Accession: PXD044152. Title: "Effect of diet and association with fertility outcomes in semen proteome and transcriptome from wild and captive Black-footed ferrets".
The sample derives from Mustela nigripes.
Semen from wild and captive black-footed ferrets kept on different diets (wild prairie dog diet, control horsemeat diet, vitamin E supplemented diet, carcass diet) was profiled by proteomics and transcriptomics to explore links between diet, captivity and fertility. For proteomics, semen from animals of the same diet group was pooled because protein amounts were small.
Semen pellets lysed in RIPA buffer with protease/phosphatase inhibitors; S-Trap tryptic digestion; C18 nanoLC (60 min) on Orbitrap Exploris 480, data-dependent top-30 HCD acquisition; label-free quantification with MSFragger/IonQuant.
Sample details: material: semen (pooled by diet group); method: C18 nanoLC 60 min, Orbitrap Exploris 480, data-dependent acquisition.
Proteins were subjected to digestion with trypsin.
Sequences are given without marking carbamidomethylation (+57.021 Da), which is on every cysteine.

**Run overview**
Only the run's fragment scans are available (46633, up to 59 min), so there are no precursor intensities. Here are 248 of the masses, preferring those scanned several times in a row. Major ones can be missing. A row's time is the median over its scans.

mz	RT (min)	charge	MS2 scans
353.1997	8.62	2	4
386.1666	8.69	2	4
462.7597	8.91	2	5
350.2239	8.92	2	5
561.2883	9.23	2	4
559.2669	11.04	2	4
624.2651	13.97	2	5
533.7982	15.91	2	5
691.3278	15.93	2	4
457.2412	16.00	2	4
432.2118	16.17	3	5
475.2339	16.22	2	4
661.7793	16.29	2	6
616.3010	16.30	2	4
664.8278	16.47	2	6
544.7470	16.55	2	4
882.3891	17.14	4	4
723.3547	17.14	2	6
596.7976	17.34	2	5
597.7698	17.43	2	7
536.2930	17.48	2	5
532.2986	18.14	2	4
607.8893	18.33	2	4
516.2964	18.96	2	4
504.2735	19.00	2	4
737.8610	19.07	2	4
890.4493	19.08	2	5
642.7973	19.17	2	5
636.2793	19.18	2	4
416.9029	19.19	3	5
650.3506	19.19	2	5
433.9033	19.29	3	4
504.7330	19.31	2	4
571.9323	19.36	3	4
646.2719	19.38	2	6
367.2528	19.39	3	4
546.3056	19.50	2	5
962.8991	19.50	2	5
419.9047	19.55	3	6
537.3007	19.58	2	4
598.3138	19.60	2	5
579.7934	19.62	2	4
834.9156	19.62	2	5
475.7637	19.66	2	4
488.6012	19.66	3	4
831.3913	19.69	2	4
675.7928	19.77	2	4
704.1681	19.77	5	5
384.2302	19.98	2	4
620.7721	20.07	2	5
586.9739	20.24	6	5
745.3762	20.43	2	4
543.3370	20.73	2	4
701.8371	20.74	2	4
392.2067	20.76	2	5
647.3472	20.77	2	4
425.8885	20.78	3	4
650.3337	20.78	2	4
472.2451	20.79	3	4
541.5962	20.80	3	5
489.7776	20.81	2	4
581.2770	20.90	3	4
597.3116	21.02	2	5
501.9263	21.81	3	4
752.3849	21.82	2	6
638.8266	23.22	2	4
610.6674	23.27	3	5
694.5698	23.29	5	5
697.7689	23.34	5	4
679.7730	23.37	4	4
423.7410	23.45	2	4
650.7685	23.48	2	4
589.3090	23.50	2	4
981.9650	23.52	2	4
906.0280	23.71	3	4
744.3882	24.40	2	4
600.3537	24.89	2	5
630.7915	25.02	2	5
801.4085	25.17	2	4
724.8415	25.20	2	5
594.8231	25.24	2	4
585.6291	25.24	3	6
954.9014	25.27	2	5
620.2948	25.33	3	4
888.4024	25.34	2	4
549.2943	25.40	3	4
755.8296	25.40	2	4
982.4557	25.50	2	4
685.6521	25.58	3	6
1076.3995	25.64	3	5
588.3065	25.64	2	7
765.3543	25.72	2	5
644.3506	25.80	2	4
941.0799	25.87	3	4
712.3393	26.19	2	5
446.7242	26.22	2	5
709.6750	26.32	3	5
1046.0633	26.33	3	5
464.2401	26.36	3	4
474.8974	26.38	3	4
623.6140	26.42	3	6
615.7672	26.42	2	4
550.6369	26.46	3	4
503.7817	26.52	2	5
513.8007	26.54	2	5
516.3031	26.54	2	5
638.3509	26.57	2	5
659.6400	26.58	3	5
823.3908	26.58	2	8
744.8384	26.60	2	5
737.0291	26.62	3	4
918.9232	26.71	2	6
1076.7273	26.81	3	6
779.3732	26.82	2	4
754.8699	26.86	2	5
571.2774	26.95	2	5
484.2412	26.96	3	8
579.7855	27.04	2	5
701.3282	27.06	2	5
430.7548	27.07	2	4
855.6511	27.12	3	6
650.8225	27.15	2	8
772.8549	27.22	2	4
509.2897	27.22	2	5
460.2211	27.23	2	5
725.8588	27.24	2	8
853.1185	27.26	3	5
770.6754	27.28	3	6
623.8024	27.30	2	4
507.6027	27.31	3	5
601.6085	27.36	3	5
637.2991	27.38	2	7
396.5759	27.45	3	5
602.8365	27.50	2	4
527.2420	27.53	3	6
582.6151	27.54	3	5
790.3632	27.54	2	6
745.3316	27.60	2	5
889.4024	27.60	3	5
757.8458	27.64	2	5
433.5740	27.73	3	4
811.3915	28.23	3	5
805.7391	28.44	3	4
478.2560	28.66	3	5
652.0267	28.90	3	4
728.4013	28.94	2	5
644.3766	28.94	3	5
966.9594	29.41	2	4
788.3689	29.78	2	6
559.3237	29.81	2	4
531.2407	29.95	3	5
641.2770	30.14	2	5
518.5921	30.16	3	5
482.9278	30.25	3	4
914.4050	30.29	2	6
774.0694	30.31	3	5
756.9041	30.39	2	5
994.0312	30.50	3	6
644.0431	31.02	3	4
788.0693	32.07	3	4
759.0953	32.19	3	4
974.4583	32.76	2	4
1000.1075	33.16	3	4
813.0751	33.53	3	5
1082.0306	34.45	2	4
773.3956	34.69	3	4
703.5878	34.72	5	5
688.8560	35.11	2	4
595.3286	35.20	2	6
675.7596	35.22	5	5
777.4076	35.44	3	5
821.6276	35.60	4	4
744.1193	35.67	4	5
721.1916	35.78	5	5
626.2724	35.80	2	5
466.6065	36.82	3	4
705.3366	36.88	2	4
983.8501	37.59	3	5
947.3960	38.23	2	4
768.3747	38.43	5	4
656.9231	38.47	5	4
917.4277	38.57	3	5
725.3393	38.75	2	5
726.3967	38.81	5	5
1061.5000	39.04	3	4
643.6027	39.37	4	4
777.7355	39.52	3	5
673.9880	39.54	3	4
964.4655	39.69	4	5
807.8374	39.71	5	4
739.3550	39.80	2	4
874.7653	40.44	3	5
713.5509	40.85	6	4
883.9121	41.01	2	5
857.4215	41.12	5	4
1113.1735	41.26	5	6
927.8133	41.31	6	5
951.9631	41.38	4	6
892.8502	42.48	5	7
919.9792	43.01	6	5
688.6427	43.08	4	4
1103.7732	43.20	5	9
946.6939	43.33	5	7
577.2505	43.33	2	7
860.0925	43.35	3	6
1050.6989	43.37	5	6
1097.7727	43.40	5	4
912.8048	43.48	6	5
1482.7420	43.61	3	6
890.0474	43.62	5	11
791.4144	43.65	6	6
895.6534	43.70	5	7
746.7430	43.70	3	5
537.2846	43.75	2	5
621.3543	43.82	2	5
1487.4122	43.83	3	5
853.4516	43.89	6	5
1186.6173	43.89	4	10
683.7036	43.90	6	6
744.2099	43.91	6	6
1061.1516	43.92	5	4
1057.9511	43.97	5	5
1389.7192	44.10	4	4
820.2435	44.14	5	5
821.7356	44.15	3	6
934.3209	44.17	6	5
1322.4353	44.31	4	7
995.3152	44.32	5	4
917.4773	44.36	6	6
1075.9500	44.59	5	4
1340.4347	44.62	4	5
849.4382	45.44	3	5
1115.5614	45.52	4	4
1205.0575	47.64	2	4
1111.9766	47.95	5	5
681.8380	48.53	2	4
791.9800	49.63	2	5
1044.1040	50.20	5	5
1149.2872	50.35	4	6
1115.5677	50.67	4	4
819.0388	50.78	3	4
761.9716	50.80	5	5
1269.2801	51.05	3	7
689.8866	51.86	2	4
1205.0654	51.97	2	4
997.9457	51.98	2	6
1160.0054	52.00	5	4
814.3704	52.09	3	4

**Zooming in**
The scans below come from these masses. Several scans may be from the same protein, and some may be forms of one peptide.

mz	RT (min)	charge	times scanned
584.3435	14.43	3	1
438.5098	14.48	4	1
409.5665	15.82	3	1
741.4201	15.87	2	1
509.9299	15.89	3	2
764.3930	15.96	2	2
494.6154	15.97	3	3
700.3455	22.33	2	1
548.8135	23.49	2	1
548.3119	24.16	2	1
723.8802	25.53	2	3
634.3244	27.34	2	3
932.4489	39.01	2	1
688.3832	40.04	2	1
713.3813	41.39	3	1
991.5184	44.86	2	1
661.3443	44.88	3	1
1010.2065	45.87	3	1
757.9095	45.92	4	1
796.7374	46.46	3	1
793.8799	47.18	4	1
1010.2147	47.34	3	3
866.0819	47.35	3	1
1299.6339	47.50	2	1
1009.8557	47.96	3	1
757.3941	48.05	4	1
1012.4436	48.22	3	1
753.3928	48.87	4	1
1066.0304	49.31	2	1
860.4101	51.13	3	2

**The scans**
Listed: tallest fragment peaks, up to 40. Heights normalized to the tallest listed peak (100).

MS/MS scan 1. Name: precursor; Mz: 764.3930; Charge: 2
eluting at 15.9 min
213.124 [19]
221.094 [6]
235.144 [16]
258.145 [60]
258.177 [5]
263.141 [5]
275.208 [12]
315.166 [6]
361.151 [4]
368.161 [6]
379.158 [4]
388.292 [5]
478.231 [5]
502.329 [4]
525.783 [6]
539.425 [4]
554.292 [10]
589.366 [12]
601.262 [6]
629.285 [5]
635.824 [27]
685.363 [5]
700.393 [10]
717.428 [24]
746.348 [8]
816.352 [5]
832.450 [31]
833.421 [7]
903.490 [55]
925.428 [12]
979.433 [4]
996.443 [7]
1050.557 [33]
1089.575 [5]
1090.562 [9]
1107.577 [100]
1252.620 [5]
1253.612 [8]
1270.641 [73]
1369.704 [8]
Peptide matches:
1. SAVYGFADQSNLKK [confident]
From: Saccharopine dehydrogenase-like oxidoreductase (SCCPDH, M3YWJ7, Mustela putorius)
Peak annotations: 1107.58 (y(10)), 1270.64 (y(11)), 258.15 (b(3)), 903.49 (y(8)), 1050.56 (y(9)), 832.45 (y(7)), 635.82 (y(11)++), 717.43 (y(6)), 235.14 (internal VY-CO), 275.21 (y(2)), 589.37 (y(5)), 554.29 (y(10)++), 700.39 (y(6)-NH3), 1090.56 (y(10)-NH3), 1253.61 (y(11)-NH3), 1369.70 (y(12)), 525.78 (y(9)++), 221.09 (internal YG), 315.17 (internal SNL), 368.16 (internal YGF), 1252.62 (y(11)-H2O), 1089.58 (y(10)-H2O), 258.18 (y(2)-NH3), 388.29 (y(3)), 478.23 (b(5)), 263.14 (internal VY), 685.36 (y(12)++), 502.33 (y(4))

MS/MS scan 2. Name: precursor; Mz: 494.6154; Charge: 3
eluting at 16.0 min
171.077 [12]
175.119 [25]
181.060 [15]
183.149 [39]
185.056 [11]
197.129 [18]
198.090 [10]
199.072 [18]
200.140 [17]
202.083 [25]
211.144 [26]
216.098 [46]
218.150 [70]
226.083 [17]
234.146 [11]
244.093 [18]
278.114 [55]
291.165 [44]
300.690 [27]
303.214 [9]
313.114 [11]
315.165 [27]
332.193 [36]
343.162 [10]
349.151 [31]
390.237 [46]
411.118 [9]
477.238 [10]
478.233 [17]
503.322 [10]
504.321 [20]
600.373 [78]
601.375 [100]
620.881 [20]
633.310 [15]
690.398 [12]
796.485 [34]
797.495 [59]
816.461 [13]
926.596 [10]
Peptide matches:
1. NESNLKPVPIVGSK [confident]
From: Saccharopine dehydrogenase-like oxidoreductase (SCCPDH, M3YWJ7, Mustela putorius)
Peak annotations: 600.37 (y(6)), 216.10 (a(2)), 390.24 (y(4)), 291.17 (y(3)), 796.49 (y(8)), 300.69 (y(6)++), 315.17 (internal SNL), 244.09 (b(2)), 226.08 (b(2)-H2O), 234.15 (y(2)), 313.11 (b(3)-H2O), 503.32 (y(5))

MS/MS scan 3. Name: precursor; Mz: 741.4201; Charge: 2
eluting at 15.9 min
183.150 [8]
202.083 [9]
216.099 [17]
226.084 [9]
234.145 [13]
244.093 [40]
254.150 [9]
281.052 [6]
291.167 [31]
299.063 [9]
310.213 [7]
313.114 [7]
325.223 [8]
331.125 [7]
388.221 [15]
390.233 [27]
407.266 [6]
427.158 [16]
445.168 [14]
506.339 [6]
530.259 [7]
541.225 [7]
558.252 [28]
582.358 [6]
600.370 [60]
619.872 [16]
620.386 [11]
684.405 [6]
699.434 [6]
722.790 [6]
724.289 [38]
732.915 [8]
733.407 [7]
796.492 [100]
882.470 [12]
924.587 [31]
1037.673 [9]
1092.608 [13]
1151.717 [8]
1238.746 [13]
Same neutral mass as scan 2, in a different charge state and at about the same time. The peaks in common include that scan's b(2), y(2), y(3), y(4), y(6) and y(8).
Peptide matches:
1. NESNLKPVPIVGSK [confident]
From: Saccharopine dehydrogenase-like oxidoreductase (SCCPDH, M3YWJ7, Mustela putorius)
Peak annotations: 796.49 (y(8)), 600.37 (y(6)), 244.09 (b(2)), 924.59 (y(9)), 291.17 (y(3)), 558.25 (b(5)), 390.23 (y(4)), 216.10 (a(2)), 427.16 (b(4)-H2O), 619.87 (y(12)++), 445.17 (b(4)), 234.15 (y(2)), 1238.75 (y(12)), 1092.61 (b(10)), 882.47 (b(8)), 1037.67 (y(10)), 202.08 (internal SN), 226.08 (b(2)-H2O), 325.22 (internal KPV), 1151.72 (y(11)), 313.11 (b(3)-H2O), 331.13 (b(3)), 541.23 (b(5)-NH3), 310.21 (internal VPI), 530.26 (a(5)), 407.27 (internal PVPI), 699.43 (y(7)), 684.41 (y(13)++), 582.36 (y(6)-H2O)

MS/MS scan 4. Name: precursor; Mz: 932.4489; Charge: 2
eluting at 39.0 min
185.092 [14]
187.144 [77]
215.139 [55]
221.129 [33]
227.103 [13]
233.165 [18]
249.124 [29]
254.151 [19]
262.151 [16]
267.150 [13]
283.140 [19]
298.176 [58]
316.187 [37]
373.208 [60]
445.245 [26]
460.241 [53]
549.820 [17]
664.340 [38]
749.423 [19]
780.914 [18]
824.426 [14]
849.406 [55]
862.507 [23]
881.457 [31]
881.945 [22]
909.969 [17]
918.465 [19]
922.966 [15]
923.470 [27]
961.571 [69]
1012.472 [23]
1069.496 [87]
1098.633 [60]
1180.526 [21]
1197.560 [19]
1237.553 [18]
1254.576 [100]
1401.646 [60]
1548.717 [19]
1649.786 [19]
Peptide matches:
1. TLTFFGQGYGQGFSPEK [confident]
From: Saccharopine dehydrogenase-like oxidoreductase (SCCPDH, M3YWJ7, Mustela putorius)
Peak annotations: 1254.58 (y(12)), 1069.50 (y(10)), 187.14 (a(2)), 1401.65 (y(13)), 373.21 (y(3)), 298.18 (b(3)-H2O), 849.41 (y(8)), 215.14 (b(2)), 460.24 (y(4)), 664.34 (y(6)), 316.19 (b(3)), 221.13 (internal TF-CO), 249.12 (internal TF), 445.25 (b(4)-H2O), 1012.47 (y(9)), 1180.53 (y(11)-NH3), 1548.72 (y(14)), 1197.56 (y(11)), 1237.55 (y(12)-NH3), 185.09 (internal SP), 227.10 (internal PE)

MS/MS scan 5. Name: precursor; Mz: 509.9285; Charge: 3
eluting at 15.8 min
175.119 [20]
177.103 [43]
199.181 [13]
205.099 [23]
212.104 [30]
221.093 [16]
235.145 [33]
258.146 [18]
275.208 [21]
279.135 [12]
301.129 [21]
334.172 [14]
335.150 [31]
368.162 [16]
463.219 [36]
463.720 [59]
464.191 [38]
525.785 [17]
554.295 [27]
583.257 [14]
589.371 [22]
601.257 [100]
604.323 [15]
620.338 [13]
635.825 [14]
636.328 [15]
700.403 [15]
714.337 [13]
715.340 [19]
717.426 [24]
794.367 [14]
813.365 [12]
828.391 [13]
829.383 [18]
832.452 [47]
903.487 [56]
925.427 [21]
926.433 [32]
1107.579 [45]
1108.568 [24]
Same neutral mass as scan 1, in a different charge state and at about the same time. The peaks in common include that scan's y(5), y(6), y(7), y(8), y(9)++, y(10), y(10)++ and y(11)++.
Peptide matches:
1. SAVYGFADQSNLKK [fairly confident]
From: Saccharopine dehydrogenase-like oxidoreductase (SCCPDH, M3YWJ7, Mustela putorius)
Peak annotations: 903.49 (y(8)), 832.45 (y(7)), 1107.58 (y(10)), 554.30 (y(10)++), 717.43 (y(6)), 589.37 (y(5)), 275.21 (y(2)), 258.15 (b(3)), 525.79 (y(9)++), 368.16 (internal YGF), 636.33 (y(11)++ iso1), 700.40 (y(6)-NH3), 635.83 (y(11)++)

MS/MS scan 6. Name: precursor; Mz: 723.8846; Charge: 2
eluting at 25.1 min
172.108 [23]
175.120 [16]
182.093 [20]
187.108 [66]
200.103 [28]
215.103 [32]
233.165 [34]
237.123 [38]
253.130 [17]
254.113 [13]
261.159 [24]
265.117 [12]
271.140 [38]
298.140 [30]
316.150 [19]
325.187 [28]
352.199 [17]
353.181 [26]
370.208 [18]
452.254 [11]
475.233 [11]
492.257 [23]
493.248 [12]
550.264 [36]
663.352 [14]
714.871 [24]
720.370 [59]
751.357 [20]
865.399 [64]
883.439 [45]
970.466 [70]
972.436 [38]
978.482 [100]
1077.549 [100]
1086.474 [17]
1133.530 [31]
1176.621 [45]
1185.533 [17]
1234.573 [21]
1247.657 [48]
Peptide matches:
1. QAAVVLNCVGPYR [fairly confident]
From: Saccharopine dehydrogenase-like oxidoreductase (SCCPDH, M3YWJ7, Mustela putorius)
Peak annotations: 1077.55 (y(9)), 978.48 (y(8)), 865.40 (y(7)), 1247.66 (y(11)), 1176.62 (y(10)), 271.14 (b(3)), 200.10 (b(2)), 353.18 (b(4)-NH3), 714.87 (p-H2O++), 172.11 (a(2)), 492.26 (y(4)), 751.36 (y(6)), 182.09 (b(2)-H2O), 370.21 (b(4)), 352.20 (b(4)-H2O), 253.13 (b(3)-H2O), 175.12 (y(1)), 254.11 (b(3)-NH3), 452.25 (b(5)-NH3), 475.23 (y(4)-NH3)
Probable second peptide in the scan: DVTYSYGLGSCVK/2 at m/z 724.84, with 215.10 (b(2)), 316.15 (b(3)), 493.25 (y(4)), 550.26 (y(5)), 663.35 (y(6)), 720.37 (y(7)), 883.44 (y(8)), 970.47 (y(9)), 1133.53 (y(10)), 1234.57 (y(11))

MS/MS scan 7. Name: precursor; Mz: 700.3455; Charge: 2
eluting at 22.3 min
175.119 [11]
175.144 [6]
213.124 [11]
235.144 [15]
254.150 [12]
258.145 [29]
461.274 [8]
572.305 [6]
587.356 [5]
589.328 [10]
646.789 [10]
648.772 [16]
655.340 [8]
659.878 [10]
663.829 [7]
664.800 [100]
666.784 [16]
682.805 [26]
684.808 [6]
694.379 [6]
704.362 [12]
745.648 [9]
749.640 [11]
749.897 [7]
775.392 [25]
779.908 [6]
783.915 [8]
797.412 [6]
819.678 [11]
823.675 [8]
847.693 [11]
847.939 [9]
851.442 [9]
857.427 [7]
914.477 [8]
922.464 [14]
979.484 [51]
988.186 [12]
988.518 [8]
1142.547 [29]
Compared with scan 5, the neutral mass is about 128.09 Da lighter. Shared peaks include scan 5's b(3). Moved by the same mass: that scan's y(5) to 461.27 (y(4) here), y(6) to 589.33 (y(5) here), y(7) to 704.36 (y(6) here), y(8) to 775.39 (y(7) here), y(10) to 979.48 (y(9) here).
Peptide matches:
1. SAVYGFADQSNLK [confident]
From: Saccharopine dehydrogenase-like oxidoreductase (SCCPDH, M3YWJ7, Mustela putorius)
Peak annotations: 979.48 (y(9)), 1142.55 (y(10)), 258.15 (b(3)), 775.39 (y(7)), 922.46 (y(8)), 704.36 (y(6)), 589.33 (y(5)), 461.27 (y(4)), 572.31 (y(5)-NH3)

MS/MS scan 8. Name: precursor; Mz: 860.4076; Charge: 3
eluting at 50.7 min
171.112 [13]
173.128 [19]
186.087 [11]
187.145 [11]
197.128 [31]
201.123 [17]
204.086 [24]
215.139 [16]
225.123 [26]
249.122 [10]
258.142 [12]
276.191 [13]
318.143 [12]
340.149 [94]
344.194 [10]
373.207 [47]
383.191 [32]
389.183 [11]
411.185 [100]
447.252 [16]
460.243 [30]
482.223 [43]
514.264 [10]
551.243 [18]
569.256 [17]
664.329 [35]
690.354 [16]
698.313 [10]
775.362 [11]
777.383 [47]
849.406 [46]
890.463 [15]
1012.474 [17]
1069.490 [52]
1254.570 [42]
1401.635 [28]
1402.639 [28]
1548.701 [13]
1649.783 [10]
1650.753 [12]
Compared with scan 4, the neutral mass is about 715.32 Da heavier. Shared peaks include scan 4's y(4), y(6), y(8), y(9), y(10), y(12), y(13) and y(14).
Peptide matches:
1. (pyro)-QIDAASFTLTFFGQGYGQGFSPEK [confident]
From: Saccharopine dehydrogenase-like oxidoreductase (SCCPDH, M3YWJ7, Mustela putorius)
Peak annotations: 411.19 (b(4)), 340.15 (b(3)), 1069.49 (y(10)), 373.21 (y(3)), 849.41 (y(8)), 482.22 (b(5)), 1254.57 (y(12)), 664.33 (y(6)), 383.19 (a(4)), 197.13 (a(2)), 460.24 (y(4)), 1402.64 (y(13) iso1), 1401.64 (y(13)), 225.12 (b(2)), 551.24 (b(6)-H2O), 569.26 (b(6)), 1012.47 (y(9)), 215.14 (internal TL), 1548.70 (y(14)), 258.14 (y(2)-H2O), 389.18 (internal GFSP), 187.15 (internal TL-CO), 775.36 (y(7)-NH3), 186.09 (internal GQ), 249.12 (internal FT), 698.31 (b(7)-H2O)

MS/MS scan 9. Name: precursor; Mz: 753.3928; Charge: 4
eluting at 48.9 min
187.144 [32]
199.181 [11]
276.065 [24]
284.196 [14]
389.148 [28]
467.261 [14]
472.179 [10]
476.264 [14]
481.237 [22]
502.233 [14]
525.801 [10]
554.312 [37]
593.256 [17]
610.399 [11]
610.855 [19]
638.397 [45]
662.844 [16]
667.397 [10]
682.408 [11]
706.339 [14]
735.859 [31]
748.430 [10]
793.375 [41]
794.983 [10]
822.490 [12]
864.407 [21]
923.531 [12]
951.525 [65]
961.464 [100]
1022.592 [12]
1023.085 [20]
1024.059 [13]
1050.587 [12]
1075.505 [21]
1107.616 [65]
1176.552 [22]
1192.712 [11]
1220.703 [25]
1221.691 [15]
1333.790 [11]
Peptide matches:
1. LGRPTLPSEVGIIICDITNPASLDEMAK [confident]
From: Saccharopine dehydrogenase-like oxidoreductase (SCCPDH, M3YWJ7, Mustela putorius)
Peak annotations: 961.46 (y(9)), 1107.62 (b(11)), 951.53 (b(9)), 638.40 (b(6)), 793.38 (y(7)), 554.31 (b(11)++), 389.15 (internal ICD), 1220.70 (b(12)), 276.07 (internal CD), 1176.55 (y(11)), 481.24 (y(9)++), 864.41 (y(8)), 1075.51 (y(10)), 610.86 (b(12)++), 593.26 (y(5)), 284.20 (internal GII), 476.26 (b(9)++), 502.23 (internal IICD), 467.26 (b(9)-H2O++), 706.34 (y(6)), 822.49 (b(8)), 923.53 (a(9)), 1050.59 (b(10)), 1022.59 (a(10)), 610.40 (a(6)), 1333.79 (b(13)), 525.80 (b(10)++), 667.40 (b(13)++)

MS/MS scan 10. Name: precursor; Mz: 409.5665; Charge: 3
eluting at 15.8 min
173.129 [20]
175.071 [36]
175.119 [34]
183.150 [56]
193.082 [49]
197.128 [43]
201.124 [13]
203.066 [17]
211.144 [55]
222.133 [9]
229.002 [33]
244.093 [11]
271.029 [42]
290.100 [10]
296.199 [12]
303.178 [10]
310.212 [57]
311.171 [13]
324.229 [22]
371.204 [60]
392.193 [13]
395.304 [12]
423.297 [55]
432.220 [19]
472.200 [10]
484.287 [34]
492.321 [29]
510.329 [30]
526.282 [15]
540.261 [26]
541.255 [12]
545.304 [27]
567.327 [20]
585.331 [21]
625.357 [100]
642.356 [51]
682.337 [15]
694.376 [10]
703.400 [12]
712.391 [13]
Peptide matches:
1. RVDITPLEQR [confident]
From: Coiled-coil domain containing 90B (CCDC90B, M3Y9P5, Mustela putorius)
Peak annotations: 371.20 (b(3)), 642.36 (y(5)), 175.12 (y(1)), 484.29 (b(4)), 545.30 (y(4)), 585.33 (b(5)), 567.33 (b(5)-H2O), 432.22 (y(3)), 303.18 (y(2))

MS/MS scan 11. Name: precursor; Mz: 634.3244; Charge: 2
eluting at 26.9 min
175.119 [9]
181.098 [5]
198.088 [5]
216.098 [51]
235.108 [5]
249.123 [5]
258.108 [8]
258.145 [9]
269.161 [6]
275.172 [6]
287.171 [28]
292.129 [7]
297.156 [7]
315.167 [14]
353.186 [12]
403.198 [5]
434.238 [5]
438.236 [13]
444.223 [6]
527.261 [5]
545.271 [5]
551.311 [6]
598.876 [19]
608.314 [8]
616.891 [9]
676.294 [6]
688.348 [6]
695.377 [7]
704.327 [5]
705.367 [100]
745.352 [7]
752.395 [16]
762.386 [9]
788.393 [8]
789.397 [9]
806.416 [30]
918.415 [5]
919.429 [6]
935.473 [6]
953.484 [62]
Peptide matches:
1. TGGVFTPGAAFSR [confident]
From: Saccharopine dehydrogenase-like oxidoreductase (SCCPDH, M3YWJ7, Mustela putorius)
Peak annotations: 705.37 (y(7)), 953.48 (y(9)), 216.10 (b(3)), 806.42 (y(8)), 287.17 (a(4)), 315.17 (b(4)), 353.19 (y(7)++), 175.12 (y(1)), 608.31 (y(6)), 788.39 (b(9)), 297.16 (b(4)-H2O), 935.47 (y(9)-H2O), 688.35 (y(7)-NH3), 444.22 (b(5)-H2O), 249.12 (internal FT), 403.20 (internal FTPG), 545.27 (b(6)-H2O), 235.11 (internal FS), 198.09 (b(3)-H2O)

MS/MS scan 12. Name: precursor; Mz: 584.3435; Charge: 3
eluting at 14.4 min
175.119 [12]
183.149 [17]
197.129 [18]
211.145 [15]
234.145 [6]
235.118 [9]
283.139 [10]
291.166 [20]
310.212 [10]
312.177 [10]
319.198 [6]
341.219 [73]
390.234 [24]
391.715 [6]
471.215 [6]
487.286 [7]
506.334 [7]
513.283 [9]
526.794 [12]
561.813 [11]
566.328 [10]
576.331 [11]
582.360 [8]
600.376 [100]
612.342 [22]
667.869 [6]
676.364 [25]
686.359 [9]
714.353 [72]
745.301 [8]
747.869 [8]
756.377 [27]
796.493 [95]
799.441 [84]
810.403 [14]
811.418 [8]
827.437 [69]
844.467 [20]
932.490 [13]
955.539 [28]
Relative to scan 3, the neutral mass is about 269.18 Da heavier. Shared peaks include that scan's y(2), y(3), y(4), y(6) and y(8). Shifted by that mass: scan 3's b(2) to 513.28 (b(4) here), b(4) to 714.35 (b(6) here), b(5) to 827.44 (b(7) here).
Peptide matches:
1. LRNESNLKPVPIVGSK [confident]
From: Saccharopine dehydrogenase-like oxidoreductase (SCCPDH, M3YWJ7, Mustela putorius)
Peak annotations: 600.38 (y(6)), 796.49 (y(8)), 799.44 (a(7)), 341.22 (y(7)-H2O++), 714.35 (b(6)), 827.44 (b(7)), 955.54 (b(8)), 390.23 (y(4)), 291.17 (y(3)), 197.13 (internal PV), 183.15 (internal PI-CO), 211.15 (internal PI), 810.40 (b(7)-NH3), 526.79 (b(9)++), 576.33 (b(10)++), 310.21 (internal VPI), 686.36 (a(6)), 513.28 (b(4)), 582.36 (y(6)-H2O), 506.33 (internal PVPIV), 234.15 (y(2))

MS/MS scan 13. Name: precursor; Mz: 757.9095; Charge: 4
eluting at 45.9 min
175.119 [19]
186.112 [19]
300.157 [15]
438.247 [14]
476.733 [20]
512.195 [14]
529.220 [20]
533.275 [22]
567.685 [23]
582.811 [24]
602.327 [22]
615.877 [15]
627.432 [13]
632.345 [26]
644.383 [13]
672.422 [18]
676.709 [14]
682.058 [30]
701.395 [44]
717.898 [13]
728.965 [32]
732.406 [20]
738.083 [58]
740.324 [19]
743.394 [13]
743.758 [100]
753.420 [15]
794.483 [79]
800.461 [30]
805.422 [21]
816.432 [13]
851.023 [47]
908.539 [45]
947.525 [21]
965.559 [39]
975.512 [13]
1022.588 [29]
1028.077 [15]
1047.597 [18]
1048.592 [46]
Peptide matches:
1. (ac)-ATEARPFHLVVLGASGFTGQFVVQEVAR [fairly confident]
From: Saccharopine dehydrogenase-like oxidoreductase (SCCPDH, M3YWJ7, Mustela putorius)
Peak annotations: 701.40 (y(6)), 800.46 (y(7)), 632.35 (b(11)++), 582.81 (b(10)++), 533.28 (b(9)++), 602.33 (y(5)), 947.53 (y(8)), 476.73 (b(8)++), 175.12 (y(1)), 300.16 (internal EVA), 816.43 (b(16)-NH3++)

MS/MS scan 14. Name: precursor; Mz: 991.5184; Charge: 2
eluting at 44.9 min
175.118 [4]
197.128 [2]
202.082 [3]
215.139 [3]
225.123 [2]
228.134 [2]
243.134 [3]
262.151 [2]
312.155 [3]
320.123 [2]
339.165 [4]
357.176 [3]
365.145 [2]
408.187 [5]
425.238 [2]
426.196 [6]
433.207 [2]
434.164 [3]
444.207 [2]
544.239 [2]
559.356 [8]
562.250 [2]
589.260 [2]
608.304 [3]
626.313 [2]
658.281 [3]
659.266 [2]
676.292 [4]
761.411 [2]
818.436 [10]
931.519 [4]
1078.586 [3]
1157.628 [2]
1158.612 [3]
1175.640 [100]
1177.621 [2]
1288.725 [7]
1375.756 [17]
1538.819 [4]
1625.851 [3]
Peptide matches:
1. ELNSYSIPFLGSDVSVVR [confident]
From: Saccharopine dehydrogenase-like oxidoreductase (SCCPDH, M3YWJ7, Mustela putorius)
Peak annotations: 1175.64 (y(11)), 1375.76 (y(13)), 818.44 (y(8)), 559.36 (y(5)), 1288.73 (y(12)), 426.20 (b(4)-H2O), 931.52 (y(9)), 1538.82 (y(14)), 339.17 (b(3)-H2O), 676.29 (b(6)-H2O), 175.12 (y(1)), 202.08 (internal NS), 1158.61 (y(11)-NH3), 1078.59 (y(10)), 243.13 (b(2)), 215.14 (a(2)), 357.18 (b(3)), 1625.85 (y(15)), 1157.63 (y(11)-H2O), 444.21 (b(4)), 225.12 (b(2)-H2O), 761.41 (y(7)), 589.26 (b(5)-H2O), 228.13 (internal LN), 365.15 (internal NSY)

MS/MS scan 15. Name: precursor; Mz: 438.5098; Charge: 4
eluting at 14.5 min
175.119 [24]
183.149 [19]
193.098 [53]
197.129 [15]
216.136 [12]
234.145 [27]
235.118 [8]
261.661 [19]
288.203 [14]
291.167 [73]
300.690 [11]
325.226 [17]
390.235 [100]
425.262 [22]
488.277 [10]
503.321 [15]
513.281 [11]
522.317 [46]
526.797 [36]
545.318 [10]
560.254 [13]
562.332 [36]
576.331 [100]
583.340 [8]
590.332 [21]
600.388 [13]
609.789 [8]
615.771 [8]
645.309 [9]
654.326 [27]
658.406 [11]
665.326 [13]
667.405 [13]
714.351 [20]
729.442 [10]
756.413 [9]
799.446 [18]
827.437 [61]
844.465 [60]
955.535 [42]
Same neutral mass as scan 12, in a different charge state and at about the same time. Recurring here: that scan's b(6), b(7), b(8), b(9)++, b(10)++, y(2), y(3) and y(4).
Peptide matches:
1. LRNESNLKPVPIVGSK [confident]
From: Saccharopine dehydrogenase-like oxidoreductase (SCCPDH, M3YWJ7, Mustela putorius)
Peak annotations: 576.33 (b(10)++), 390.24 (y(4)), 291.17 (y(3)), 827.44 (b(7)), 955.54 (b(8)), 526.80 (b(9)++), 234.15 (y(2)), 714.35 (b(6)), 799.45 (a(7)), 325.23 (internal KPV), 503.32 (y(5)), 197.13 (internal PV), 216.14 (y(2)-H2O), 300.69 (y(6)++), 513.28 (b(4)), 583.34 (y(6)-NH3)

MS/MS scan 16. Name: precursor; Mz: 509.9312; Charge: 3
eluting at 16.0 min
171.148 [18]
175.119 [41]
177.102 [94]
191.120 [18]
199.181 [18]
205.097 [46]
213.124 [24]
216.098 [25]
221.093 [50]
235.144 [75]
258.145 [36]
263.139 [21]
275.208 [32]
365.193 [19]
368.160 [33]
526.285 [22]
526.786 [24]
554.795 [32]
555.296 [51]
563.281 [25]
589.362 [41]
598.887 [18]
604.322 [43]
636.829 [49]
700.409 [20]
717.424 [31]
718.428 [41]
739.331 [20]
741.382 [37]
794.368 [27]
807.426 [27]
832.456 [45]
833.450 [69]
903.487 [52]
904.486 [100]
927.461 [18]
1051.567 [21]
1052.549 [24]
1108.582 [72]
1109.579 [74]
The same neutral mass as scan 1, in a different charge state and at about the same time. Shared peaks include that scan's b(3), y(2), y(5), y(6), y(7) and y(8).
Peptide matches:
1. SAVYGFADQSNLKK [fairly confident]
From: Saccharopine dehydrogenase-like oxidoreductase (SCCPDH, M3YWJ7, Mustela putorius)
Peak annotations: 903.49 (y(8)), 832.46 (y(7)), 589.36 (y(5)), 258.15 (b(3)), 275.21 (y(2)), 717.42 (y(6))

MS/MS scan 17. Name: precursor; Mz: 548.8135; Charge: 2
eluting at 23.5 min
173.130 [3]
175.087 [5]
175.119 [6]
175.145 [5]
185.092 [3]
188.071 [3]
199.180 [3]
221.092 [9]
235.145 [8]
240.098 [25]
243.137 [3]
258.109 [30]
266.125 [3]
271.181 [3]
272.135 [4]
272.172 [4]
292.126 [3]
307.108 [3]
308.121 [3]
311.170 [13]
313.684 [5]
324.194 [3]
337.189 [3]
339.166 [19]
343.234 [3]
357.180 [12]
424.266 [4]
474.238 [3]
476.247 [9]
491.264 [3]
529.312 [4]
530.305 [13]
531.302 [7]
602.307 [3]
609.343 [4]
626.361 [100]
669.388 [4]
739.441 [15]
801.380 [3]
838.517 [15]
Peptide matches:
1. EQVIPGLSPR selected as M+1 [confident]
From: Saccharopine dehydrogenase-like oxidoreductase (SCCPDH, M3YWJ7, Mustela putorius)
Peak annotations: 626.36 (y(6)), 258.11 (b(2)), 240.10 (b(2)-H2O), 339.17 (b(3)-H2O), 739.44 (y(7)), 838.52 (y(8)), 357.18 (b(3)), 175.12 (y(1)), 313.68 (y(6)++), 609.34 (y(6)-NH3), 529.31 (y(5)), 272.17 (y(2)), 185.09 (internal SP)

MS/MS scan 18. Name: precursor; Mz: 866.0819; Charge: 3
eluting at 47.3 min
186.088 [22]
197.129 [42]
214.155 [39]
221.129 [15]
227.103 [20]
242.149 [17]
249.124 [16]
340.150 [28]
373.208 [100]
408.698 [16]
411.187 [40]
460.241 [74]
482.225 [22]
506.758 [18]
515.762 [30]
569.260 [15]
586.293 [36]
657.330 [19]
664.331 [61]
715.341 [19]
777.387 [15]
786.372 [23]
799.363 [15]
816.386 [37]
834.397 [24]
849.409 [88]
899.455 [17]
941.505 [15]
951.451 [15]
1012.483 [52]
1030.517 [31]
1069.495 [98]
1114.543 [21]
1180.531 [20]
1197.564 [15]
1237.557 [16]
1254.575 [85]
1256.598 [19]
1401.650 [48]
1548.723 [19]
Compared with scan 8, the neutral mass is about 17.02 Da heavier. Shared peaks include that scan's y(4), y(6), y(8), y(9), y(10), y(12), y(13) and y(14). Moved by the same mass: scan 8's b(2) to 242.15, b(6) to 586.29.
Peptide matches:
1. QIDAASFTLTFFGQGYGQGFSPEK [confident]
From: Saccharopine dehydrogenase-like oxidoreductase (SCCPDH, M3YWJ7, Mustela putorius)
Peak annotations: 373.21 (y(3)), 1069.50 (y(10)), 849.41 (y(8)), 1254.58 (y(12)), 460.24 (y(4)), 664.33 (y(6)), 1012.48 (y(9)), 1401.65 (y(13)), 411.19 (b(4)-NH3), 214.16 (a(2)), 816.39 (b(8)-H2O), 586.29 (b(6)), 1030.52 (b(10)-H2O), 340.15 (b(3)-NH3), 834.40 (b(8)), 482.23 (b(5)-NH3), 186.09 (internal GQ), 227.10 (internal PE), 1180.53 (y(11)-NH3), 715.34 (b(7)-H2O), 1548.72 (y(14)), 242.15 (b(2)), 249.12 (internal FT), 1237.56 (y(12)-NH3), 1197.56 (y(11)), 569.26 (b(6)-NH3), 221.13 (internal FT-CO)

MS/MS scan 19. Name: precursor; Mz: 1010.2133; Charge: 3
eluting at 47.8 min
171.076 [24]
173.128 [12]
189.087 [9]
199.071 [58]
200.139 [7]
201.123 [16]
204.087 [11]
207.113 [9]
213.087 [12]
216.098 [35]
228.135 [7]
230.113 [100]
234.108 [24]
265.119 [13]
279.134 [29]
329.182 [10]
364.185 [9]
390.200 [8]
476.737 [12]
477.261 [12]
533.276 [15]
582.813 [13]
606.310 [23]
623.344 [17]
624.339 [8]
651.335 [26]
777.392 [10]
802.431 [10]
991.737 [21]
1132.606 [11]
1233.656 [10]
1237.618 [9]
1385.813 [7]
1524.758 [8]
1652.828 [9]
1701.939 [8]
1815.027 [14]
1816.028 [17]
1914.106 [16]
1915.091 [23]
Same neutral mass as scan 13, in a different charge state, but 2 min later. Recurring here: that scan's b(8)++, b(9)++ and b(10)++.
Peptide matches:
1. (ac)-ATEARPFHLVVLGASGFTGQFVVQEVAR [fairly confident]
From: Saccharopine dehydrogenase-like oxidoreductase (SCCPDH, M3YWJ7, Mustela putorius)
Peak annotations: 623.34 (b(11)-H2O++), 533.28 (b(9)++), 582.81 (b(10)++), 476.74 (b(8)++), 1132.61 (y(10)), 1233.66 (y(11)), 1652.83 (y(16)), 1524.76 (y(14))

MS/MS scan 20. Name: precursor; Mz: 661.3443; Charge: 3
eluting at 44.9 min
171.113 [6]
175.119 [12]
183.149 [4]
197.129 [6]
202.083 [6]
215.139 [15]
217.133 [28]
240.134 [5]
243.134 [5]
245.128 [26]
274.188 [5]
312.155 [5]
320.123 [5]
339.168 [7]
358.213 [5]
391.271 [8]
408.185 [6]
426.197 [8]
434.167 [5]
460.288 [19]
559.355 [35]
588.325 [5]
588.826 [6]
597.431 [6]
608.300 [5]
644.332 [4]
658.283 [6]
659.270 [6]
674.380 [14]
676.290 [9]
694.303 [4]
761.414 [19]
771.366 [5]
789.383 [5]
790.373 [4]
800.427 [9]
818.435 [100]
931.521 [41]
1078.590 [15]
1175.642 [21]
The same neutral mass as scan 14, in a different charge state and at about the same time. Shared peaks include scan 14's b(2), y(1), y(5), y(7), y(8), y(9), y(10) and y(11).
Peptide matches:
1. ELNSYSIPFLGSDVSVVR [confident]
From: Saccharopine dehydrogenase-like oxidoreductase (SCCPDH, M3YWJ7, Mustela putorius)
Peak annotations: 818.44 (y(8)), 931.52 (y(9)), 559.36 (y(5)), 217.13 (internal PF-CO), 245.13 (internal PF), 1175.64 (y(11)), 460.29 (y(4)), 761.41 (y(7)), 215.14 (a(2)), 1078.59 (y(10)), 674.38 (y(6)), 175.12 (y(1)), 800.43 (y(8)-H2O), 676.29 (b(6)-H2O), 426.20 (b(4)-H2O), 339.17 (b(3)-H2O), 588.83 (y(11)++ iso1), 171.11 (internal LG), 202.08 (internal NS), 789.38 (b(7)-H2O), 358.21 (internal IPF), 588.33 (y(11)++), 274.19 (y(2)), 243.13 (b(2)), 694.30 (b(6))

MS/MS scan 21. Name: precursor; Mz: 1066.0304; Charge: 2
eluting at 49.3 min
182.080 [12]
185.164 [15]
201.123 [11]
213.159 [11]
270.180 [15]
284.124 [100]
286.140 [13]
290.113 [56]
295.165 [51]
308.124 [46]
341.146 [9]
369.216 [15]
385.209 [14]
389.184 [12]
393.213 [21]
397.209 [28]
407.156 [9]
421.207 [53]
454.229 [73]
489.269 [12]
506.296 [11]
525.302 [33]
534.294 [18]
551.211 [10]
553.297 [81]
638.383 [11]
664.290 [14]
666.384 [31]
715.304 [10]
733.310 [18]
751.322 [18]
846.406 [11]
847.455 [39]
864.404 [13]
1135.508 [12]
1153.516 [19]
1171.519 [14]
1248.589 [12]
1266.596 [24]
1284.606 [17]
Peptide matches:
1. GSYIIGSSGFDSIPADLGVIY [fairly confident]
From: Saccharopine dehydrogenase-like oxidoreductase (SCCPDH, M3YWJ7, Mustela putorius)
Peak annotations: 284.12 (internal PAD), 553.30 (internal PADLGV), 454.23 (internal PADLG), 290.11 (b(3)-H2O), 421.21 (b(4)), 295.17 (y(2)), 308.12 (b(3)), 847.46 (y(8)), 397.21 (internal IPAD), 1266.60 (b(13)-H2O), 393.21 (a(4)), 1153.52 (b(12)-H2O), 534.29 (b(5)), 1284.61 (b(13)), 270.18 (internal LGV), 1171.52 (b(12)), 385.21 (internal DLGV), 286.14 (internal DLG), 182.08 (y(1)), 506.30 (a(5)), 407.16 (internal SGFD)

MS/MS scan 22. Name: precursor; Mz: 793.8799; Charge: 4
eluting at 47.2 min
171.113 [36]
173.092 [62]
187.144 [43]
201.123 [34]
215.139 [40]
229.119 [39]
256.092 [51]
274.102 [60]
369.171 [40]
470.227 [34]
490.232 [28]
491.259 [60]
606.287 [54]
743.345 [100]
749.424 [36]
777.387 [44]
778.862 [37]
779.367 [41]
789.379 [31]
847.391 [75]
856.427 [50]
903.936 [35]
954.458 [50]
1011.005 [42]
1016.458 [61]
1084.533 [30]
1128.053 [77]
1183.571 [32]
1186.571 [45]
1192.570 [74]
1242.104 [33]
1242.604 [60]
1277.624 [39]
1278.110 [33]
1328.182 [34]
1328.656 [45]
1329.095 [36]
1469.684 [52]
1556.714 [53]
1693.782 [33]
Peptide matches:
1. MN(deam)GTLTAVESFLTLHSGPEGLCIHDGTWK [fairly confident]
From: Saccharopine dehydrogenase-like oxidoreductase (SCCPDH, M3YWJ7, Mustela putorius)
Peak annotations: 743.35 (y(6)), 1128.05 (y(20)++), 847.39 (y(15)++), 1192.57 (y(21)++), 173.09 (internal TA), 1016.46 (y(8)), 1242.60 (y(22)++ iso1), 274.10 (internal N(deam)GT), 491.26 (y(4)), 606.29 (y(5)), 1556.71 (y(14)), 1469.68 (y(13)), 256.09 (internal N(deam)GT-H2O), 954.46 (y(17)++), 856.43 (y(7)), 1186.57 (y(10)), 187.14 (internal TL-CO), 1011.01 (y(18)++), 779.37 (y(14)++ iso1), 215.14 (internal TL), 1277.62 (y(23)++), 229.12 (internal VE), 778.86 (y(14)++), 171.11 (internal AV), 903.94 (y(16)++), 201.12 (internal VE-CO), 1242.10 (y(22)++), 1693.78 (y(15)), 1183.57 (y(21)-H2O++), 789.38 (b(8)), 1084.53 (y(19)++)

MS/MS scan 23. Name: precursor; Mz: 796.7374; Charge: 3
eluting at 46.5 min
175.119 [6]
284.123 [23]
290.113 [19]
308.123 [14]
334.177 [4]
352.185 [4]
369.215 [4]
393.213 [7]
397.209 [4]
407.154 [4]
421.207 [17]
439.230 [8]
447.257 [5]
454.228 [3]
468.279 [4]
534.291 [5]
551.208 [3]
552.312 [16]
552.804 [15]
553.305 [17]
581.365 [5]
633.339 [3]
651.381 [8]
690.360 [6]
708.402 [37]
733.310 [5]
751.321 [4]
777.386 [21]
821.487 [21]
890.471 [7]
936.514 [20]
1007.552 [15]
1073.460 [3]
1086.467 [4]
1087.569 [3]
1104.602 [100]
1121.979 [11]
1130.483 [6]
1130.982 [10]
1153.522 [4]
Compared with scan 21, the neutral mass is about 257.14 Da heavier. Shared peaks include that scan's b(3), b(4) and b(5). Shifted by that mass: scan 21's y(1) to 439.23 (y(3) here), y(2) to 552.31 (y(4) here), y(8) to 1104.60 (y(10) here).
Peptide matches:
1. GSYIIGSSGFDSIPADLGVIYTR [confident]
From: Saccharopine dehydrogenase-like oxidoreductase (SCCPDH, M3YWJ7, Mustela putorius)
Peak annotations: 1104.60 (y(10)), 708.40 (y(6)), 284.12 (internal PAD), 821.49 (y(7)), 936.51 (y(8)), 290.11 (b(3)-H2O), 553.31 (y(10)++ iso1), 421.21 (b(4)), 552.31 (y(4)), 1007.55 (y(9)), 552.80 (y(10)++), 308.12 (b(3)), 439.23 (y(3)), 651.38 (y(5)), 393.21 (a(4)), 175.12 (y(1)), 534.29 (b(5)), 447.26 (internal YIIG), 407.15 (internal SGFD), 397.21 (internal IPAD), 369.22 (internal SIPA), 1153.52 (b(12)-H2O), 454.23 (internal PADLG), 1087.57 (y(10)-NH3)

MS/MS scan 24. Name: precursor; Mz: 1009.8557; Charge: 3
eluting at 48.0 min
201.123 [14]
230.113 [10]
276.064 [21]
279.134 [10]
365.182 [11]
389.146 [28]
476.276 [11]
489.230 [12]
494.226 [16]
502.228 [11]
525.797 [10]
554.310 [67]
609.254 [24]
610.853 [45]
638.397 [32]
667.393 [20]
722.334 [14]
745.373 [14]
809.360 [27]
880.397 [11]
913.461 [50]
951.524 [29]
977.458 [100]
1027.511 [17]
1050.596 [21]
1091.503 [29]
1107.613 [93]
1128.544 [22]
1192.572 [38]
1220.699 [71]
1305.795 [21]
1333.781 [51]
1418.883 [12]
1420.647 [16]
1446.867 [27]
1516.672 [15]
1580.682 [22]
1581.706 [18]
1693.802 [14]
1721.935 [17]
Peptide matches:
1. LGRPTLPSEVGIIICDITNPASLDEM(ox)AK selected as M+1 [confident]
From: Saccharopine dehydrogenase-like oxidoreductase (SCCPDH, M3YWJ7, Mustela putorius)
Peak annotations: 977.46 (y(9)), 1107.61 (b(11)), 1220.70 (b(12)), 554.31 (b(11)++), 1333.78 (b(13)), 913.46 (y(9)-CH4SO), 610.85 (b(12)++), 638.40 (b(6)), 1091.50 (y(10)), 951.52 (b(9)), 389.15 (internal ICD), 809.36 (y(7)), 1446.87 (b(14)), 609.25 (y(5)), 1128.54 (y(11)-CH4SO), 1580.68 (y(14)), 1050.60 (b(10)), 1305.80 (a(13)), 276.06 (internal CD), 667.39 (b(13)++), 1721.94 (b(16)), 1420.65 (y(13)), 494.23 (y(4)), 201.12 (y(2)-NH3), 745.37 (y(7)-CH4SO), 1693.80 (y(15)), 722.33 (y(6)), 489.23 (y(9)++), 880.40 (y(8)), 365.18 (y(3)), 502.23 (internal IICD), 525.80 (b(10)++)

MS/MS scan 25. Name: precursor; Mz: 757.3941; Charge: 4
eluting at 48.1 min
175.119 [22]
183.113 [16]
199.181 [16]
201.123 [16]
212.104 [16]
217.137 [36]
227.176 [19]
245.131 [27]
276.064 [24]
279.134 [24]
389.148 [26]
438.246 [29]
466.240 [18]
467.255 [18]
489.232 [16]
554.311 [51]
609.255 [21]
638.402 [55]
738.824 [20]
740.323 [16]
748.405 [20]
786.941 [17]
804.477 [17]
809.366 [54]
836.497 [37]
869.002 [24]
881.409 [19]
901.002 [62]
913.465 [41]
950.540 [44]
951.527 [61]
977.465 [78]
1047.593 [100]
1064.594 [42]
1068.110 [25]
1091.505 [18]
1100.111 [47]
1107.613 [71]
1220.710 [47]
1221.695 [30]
Relative to scan 9, this peptide measures about 16.01 Da heavier. Recurring here: scan 9's b(6), b(9), b(11), b(11)++ and b(12). Shifted by that mass, divided by the ion's charge: scan 9's y(5) to 609.26, y(7) to 809.37, y(9) to 977.47, y(9)++ to 489.23, y(10) to 1091.51.
Peptide matches:
1. LGRPTLPSEVGIIICDITNPASLDEM(ox)AK [fairly confident]
From: Saccharopine dehydrogenase-like oxidoreductase (SCCPDH, M3YWJ7, Mustela putorius)
Peak annotations: 977.47 (y(9)), 1107.61 (b(11)), 951.53 (b(9)), 638.40 (b(6)), 809.37 (y(7)), 554.31 (b(11)++), 1220.71 (b(12)), 913.47 (y(9)-CH4SO), 389.15 (internal ICD), 609.26 (y(5)), 467.26 (b(9)-H2O++), 1091.51 (y(10)), 804.48 (b(8)-H2O), 489.23 (y(9)++), 201.12 (y(2)-NH3)

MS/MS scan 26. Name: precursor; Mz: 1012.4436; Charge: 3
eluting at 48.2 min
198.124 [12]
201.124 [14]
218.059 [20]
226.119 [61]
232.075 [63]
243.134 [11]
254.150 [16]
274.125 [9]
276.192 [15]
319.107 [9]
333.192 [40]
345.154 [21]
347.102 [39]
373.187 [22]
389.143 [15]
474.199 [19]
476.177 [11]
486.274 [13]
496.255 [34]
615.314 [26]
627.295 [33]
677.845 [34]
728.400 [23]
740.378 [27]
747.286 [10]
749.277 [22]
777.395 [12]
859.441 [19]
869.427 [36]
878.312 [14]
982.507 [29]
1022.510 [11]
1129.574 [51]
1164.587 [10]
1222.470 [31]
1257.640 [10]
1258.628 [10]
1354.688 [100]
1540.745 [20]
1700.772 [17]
Peptide matches:
1. ACIEN(deam)GTSCIDICGEPQFLELMYWK [fairly confident]
From: Saccharopine dehydrogenase-like oxidoreductase (SCCPDH, M3YWJ7, Mustela putorius)
Peak annotations: 1354.69 (y(10)), 232.08 (b(2)), 226.12 (internal PQ), 1129.57 (y(8)), 333.19 (y(2)), 347.10 (internal CGE), 869.43 (y(6)), 496.26 (y(3)), 677.85 (y(10)++), 627.30 (y(4)), 1222.47 (b(11)), 982.51 (y(7)), 740.38 (y(5)), 615.31 (internal PQFLE), 728.40 (internal PQFLEL), 373.19 (internal PQF), 345.15 (b(3)), 1540.75 (y(12)), 218.06 (internal CG), 474.20 (b(4)), 1700.77 (y(13)), 486.27 (internal PQFL), 198.12 (internal PQ-CO), 243.13 (internal IE), 476.18 (internal SCID), 747.29 (b(7)), 1257.64 (y(9))

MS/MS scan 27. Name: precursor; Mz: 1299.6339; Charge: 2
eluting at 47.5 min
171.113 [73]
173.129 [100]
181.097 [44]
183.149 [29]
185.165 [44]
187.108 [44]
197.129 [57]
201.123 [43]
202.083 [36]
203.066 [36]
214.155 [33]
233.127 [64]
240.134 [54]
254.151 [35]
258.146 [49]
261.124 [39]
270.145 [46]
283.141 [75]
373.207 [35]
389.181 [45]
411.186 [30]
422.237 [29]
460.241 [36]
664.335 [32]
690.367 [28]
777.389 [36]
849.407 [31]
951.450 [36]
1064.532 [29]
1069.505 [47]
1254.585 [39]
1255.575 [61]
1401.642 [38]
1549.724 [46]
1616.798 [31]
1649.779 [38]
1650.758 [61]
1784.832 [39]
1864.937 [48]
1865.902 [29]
Peptide matches:
1. QIDAASFTLTFFGQGYGQGFSPEK selected as M+2 [fairly confident]
From: Saccharopine dehydrogenase-like oxidoreductase (SCCPDH, M3YWJ7, Mustela putorius)
Peak annotations: 258.15 (y(2)-H2O), 1069.51 (y(10)), 389.18 (internal GFSP), 1254.59 (y(12)), 1649.78 (y(15)), 1401.64 (y(13)), 460.24 (y(4)), 373.21 (y(3)), 214.16 (a(2)), 664.34 (y(6)), 849.41 (y(8)), 411.19 (b(4)-NH3)

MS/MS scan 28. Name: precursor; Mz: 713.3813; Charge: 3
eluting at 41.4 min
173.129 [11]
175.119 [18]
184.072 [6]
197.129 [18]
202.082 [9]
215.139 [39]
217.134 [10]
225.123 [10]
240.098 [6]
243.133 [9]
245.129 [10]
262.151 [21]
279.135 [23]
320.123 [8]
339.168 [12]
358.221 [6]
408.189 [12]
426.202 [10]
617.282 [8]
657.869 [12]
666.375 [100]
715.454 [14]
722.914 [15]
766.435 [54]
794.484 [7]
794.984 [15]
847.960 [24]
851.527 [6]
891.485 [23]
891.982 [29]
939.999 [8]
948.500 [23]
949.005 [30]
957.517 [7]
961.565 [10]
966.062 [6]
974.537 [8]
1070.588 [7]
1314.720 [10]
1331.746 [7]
Compared with scan 14, this peptide measures about 156.10 Da heavier. Recurring here: scan 14's b(2) and y(1). Shifted by that mass: that scan's y(5) to 715.45 (y(6) here), y(8) to 974.54 (y(9) here), y(11) to 1331.75 (y(12) here).
Peptide matches:
1. ELNSYSIPFLGSDVSVVRR [confident]
From: Saccharopine dehydrogenase-like oxidoreductase (SCCPDH, M3YWJ7, Mustela putorius)
Peak annotations: 666.38 (y(12)++), 766.44 (y(14)++), 215.14 (a(2)), 949.01 (y(17)++ iso1), 891.98 (y(16)++ iso1), 847.96 (y(15)++), 891.49 (y(16)++), 948.50 (y(17)++), 175.12 (y(1)), 722.91 (y(13)++), 715.45 (y(6)), 657.87 (y(12)-NH3++), 339.17 (b(3)-H2O), 245.13 (internal PF), 1314.72 (y(12)-NH3), 225.12 (b(2)-H2O), 426.20 (b(4)-H2O), 217.13 (internal PF-CO), 202.08 (internal NS), 243.13 (b(2)), 974.54 (y(9)), 940.00 (y(17)-NH3++), 957.52 (y(9)-NH3), 1331.75 (y(12)), 1070.59 (y(10)-NH3), 184.07 (internal NS-H2O)

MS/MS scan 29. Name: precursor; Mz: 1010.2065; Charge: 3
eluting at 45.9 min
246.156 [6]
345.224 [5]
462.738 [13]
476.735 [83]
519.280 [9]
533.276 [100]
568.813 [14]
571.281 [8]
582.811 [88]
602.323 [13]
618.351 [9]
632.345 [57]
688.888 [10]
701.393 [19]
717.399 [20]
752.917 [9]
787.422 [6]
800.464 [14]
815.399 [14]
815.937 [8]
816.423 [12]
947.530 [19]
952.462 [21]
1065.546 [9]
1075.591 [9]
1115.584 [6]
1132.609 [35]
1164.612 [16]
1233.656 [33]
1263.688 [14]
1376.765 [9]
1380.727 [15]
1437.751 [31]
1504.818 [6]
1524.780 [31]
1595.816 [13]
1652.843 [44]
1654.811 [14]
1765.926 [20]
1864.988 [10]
The same neutral mass as scan 13, in a different charge state and at about the same time. Shared peaks include that scan's b(8)++, b(9)++, b(10)++, b(11)++, y(5), y(6), y(7) and y(8).
Peptide matches:
1. (ac)-ATEARPFHLVVLGASGFTGQFVVQEVAR [confident]
From: Saccharopine dehydrogenase-like oxidoreductase (SCCPDH, M3YWJ7, Mustela putorius)
Peak annotations: 533.28 (b(9)++), 582.81 (b(10)++), 476.74 (b(8)++), 632.35 (b(11)++), 1652.84 (y(16)), 1132.61 (y(10)), 1233.66 (y(11)), 1437.75 (y(13)), 1524.78 (y(14)), 952.46 (b(8)), 717.40 (b(13)++), 1765.93 (y(17)), 947.53 (y(8)), 701.39 (y(6)), 1164.61 (b(10)), 1380.73 (y(12)), 815.40 (b(7)), 800.46 (y(7)), 1263.69 (b(11)), 602.32 (y(5)), 1595.82 (y(15)), 816.42 (b(16)-NH3++), 688.89 (b(12)++), 1864.99 (y(18)), 1075.59 (y(9)), 1065.55 (b(9)), 1376.77 (b(12)), 752.92 (b(14)++), 815.94 (b(16)-H2O++), 571.28 (b(5)), 787.42 (b(15)-H2O++), 1504.82 (b(14)), 1115.58 (y(10)-NH3), 246.16 (y(2)), 345.22 (y(3))

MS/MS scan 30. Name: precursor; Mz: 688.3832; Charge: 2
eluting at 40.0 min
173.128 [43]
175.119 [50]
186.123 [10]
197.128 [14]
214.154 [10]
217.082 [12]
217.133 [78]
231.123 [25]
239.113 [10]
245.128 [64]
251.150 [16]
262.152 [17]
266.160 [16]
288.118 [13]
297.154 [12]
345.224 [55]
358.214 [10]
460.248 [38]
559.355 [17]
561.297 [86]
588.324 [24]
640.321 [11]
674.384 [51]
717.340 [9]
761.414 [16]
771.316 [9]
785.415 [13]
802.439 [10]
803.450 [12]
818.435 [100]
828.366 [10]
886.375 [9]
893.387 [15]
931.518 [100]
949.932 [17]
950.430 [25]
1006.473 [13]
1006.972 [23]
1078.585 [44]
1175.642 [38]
Relative to scan 20, the neutral mass is about 606.26 Da lighter. Recurring here: that scan's y(5), y(6), y(7), y(8), y(9), y(10), y(11) and y(11)++.
Peptide matches:
1. SIPFLGSDVSVVR [confident]
From: Saccharopine dehydrogenase-like oxidoreductase (SCCPDH, M3YWJ7, Mustela putorius)
Peak annotations: 818.44 (y(8)), 931.52 (y(9)), 217.13 (internal PF-CO), 245.13 (internal PF), 674.38 (y(6)), 175.12 (y(1)), 1078.59 (y(10)), 173.13 (a(2)), 1175.64 (y(11)), 588.32 (y(11)++), 559.36 (y(5)), 761.41 (y(7)), 358.21 (internal IPF)

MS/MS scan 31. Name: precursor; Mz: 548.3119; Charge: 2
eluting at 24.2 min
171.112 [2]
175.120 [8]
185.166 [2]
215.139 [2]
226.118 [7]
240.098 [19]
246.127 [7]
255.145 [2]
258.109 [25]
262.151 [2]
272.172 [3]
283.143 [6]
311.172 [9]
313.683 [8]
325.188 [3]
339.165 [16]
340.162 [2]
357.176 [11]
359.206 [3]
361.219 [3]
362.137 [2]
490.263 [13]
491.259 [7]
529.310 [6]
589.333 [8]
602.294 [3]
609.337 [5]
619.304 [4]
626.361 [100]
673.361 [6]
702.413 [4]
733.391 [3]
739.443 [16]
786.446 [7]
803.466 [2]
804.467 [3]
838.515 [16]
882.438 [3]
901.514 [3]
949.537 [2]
Peptide matches:
1. EQVIPGLSPR [confident]
From: Saccharopine dehydrogenase-like oxidoreductase (SCCPDH, M3YWJ7, Mustela putorius)
Peak annotations: 626.36 (y(6)), 258.11 (b(2)), 240.10 (b(2)-H2O), 339.17 (b(3)-H2O), 838.52 (y(8)), 739.44 (y(7)), 357.18 (b(3)), 313.68 (y(6)++), 175.12 (y(1)), 529.31 (y(5)), 609.34 (y(6)-NH3), 272.17 (y(2)), 361.22 (y(7)-H2O++), 359.21 (y(3)), 949.54 (y(9)-NH3), 171.11 (internal GL), 255.15 (y(2)-NH3)
Probable second peptide in the scan: KVPQVSTPTLVEVSR/3 at m/z 547.32, with 262.15 (y(2)), 490.26 (y(4)), 589.33 (y(5)), 702.41 (y(6)), 803.47 (y(7))

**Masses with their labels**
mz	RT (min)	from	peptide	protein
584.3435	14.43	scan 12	LRNESNLKPVPIVGSK	SCCPDH
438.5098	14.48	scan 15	LRNESNLKPVPIVGSK	SCCPDH
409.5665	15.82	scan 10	RVDITPLEQR	CCDC90B
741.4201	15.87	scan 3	NESNLKPVPIVGSK	SCCPDH
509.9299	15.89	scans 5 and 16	SAVYGFADQSNLKK	SCCPDH
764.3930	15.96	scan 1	SAVYGFADQSNLKK	SCCPDH
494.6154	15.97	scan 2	NESNLKPVPIVGSK	SCCPDH
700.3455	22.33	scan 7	SAVYGFADQSNLK	SCCPDH
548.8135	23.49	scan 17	EQVIPGLSPR selected as M+1	SCCPDH
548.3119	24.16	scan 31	EQVIPGLSPR	SCCPDH
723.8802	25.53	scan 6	QAAVVLNCVGPYR	SCCPDH
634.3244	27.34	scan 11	TGGVFTPGAAFSR	SCCPDH
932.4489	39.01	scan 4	TLTFFGQGYGQGFSPEK	SCCPDH
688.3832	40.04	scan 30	SIPFLGSDVSVVR	SCCPDH
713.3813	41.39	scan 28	ELNSYSIPFLGSDVSVVRR	SCCPDH
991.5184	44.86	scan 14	ELNSYSIPFLGSDVSVVR	SCCPDH
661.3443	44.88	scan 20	ELNSYSIPFLGSDVSVVR	SCCPDH
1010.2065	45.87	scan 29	(ac)-ATEARPFHLVVLGASGFTGQFVVQEVAR	SCCPDH
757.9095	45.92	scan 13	(ac)-ATEARPFHLVVLGASGFTGQFVVQEVAR	SCCPDH
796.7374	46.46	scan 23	GSYIIGSSGFDSIPADLGVIYTR	SCCPDH
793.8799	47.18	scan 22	MN(deam)GTLTAVESFLTLHSGPEGLCIHDGTWK	SCCPDH
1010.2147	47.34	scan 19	(ac)-ATEARPFHLVVLGASGFTGQFVVQEVAR	SCCPDH
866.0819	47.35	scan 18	QIDAASFTLTFFGQGYGQGFSPEK	SCCPDH
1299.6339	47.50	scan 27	QIDAASFTLTFFGQGYGQGFSPEK selected as M+2	SCCPDH
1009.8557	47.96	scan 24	LGRPTLPSEVGIIICDITNPASLDEM(ox)AK selected as M+1	SCCPDH
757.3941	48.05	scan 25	LGRPTLPSEVGIIICDITNPASLDEM(ox)AK	SCCPDH
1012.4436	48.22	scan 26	ACIEN(deam)GTSCIDICGEPQFLELMYWK	SCCPDH
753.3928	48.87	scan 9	LGRPTLPSEVGIIICDITNPASLDEMAK	SCCPDH
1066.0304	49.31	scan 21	GSYIIGSSGFDSIPADLGVIY	SCCPDH
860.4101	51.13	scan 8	(pyro)-QIDAASFTLTFFGQGYGQGFSPEK	SCCPDH

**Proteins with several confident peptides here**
- Scans 1, 2, 3, 4, 5, 6, 7, 8, 9, 11, 12, 13, 14, 15, 16, 17, 18, 19, 20, 21, 22, 23, 24, 25, 26, 27, 28, 29, 30 and 31: 18 peptides of Saccharopine dehydrogenase-like oxidoreductase (SCCPDH, M3YWJ7, Mustela putorius). These scans cover residues 2-39, 63-103, 112-136, 145-167, 170-228, 240-258, 330-353 and 395-407 of its 429 residues.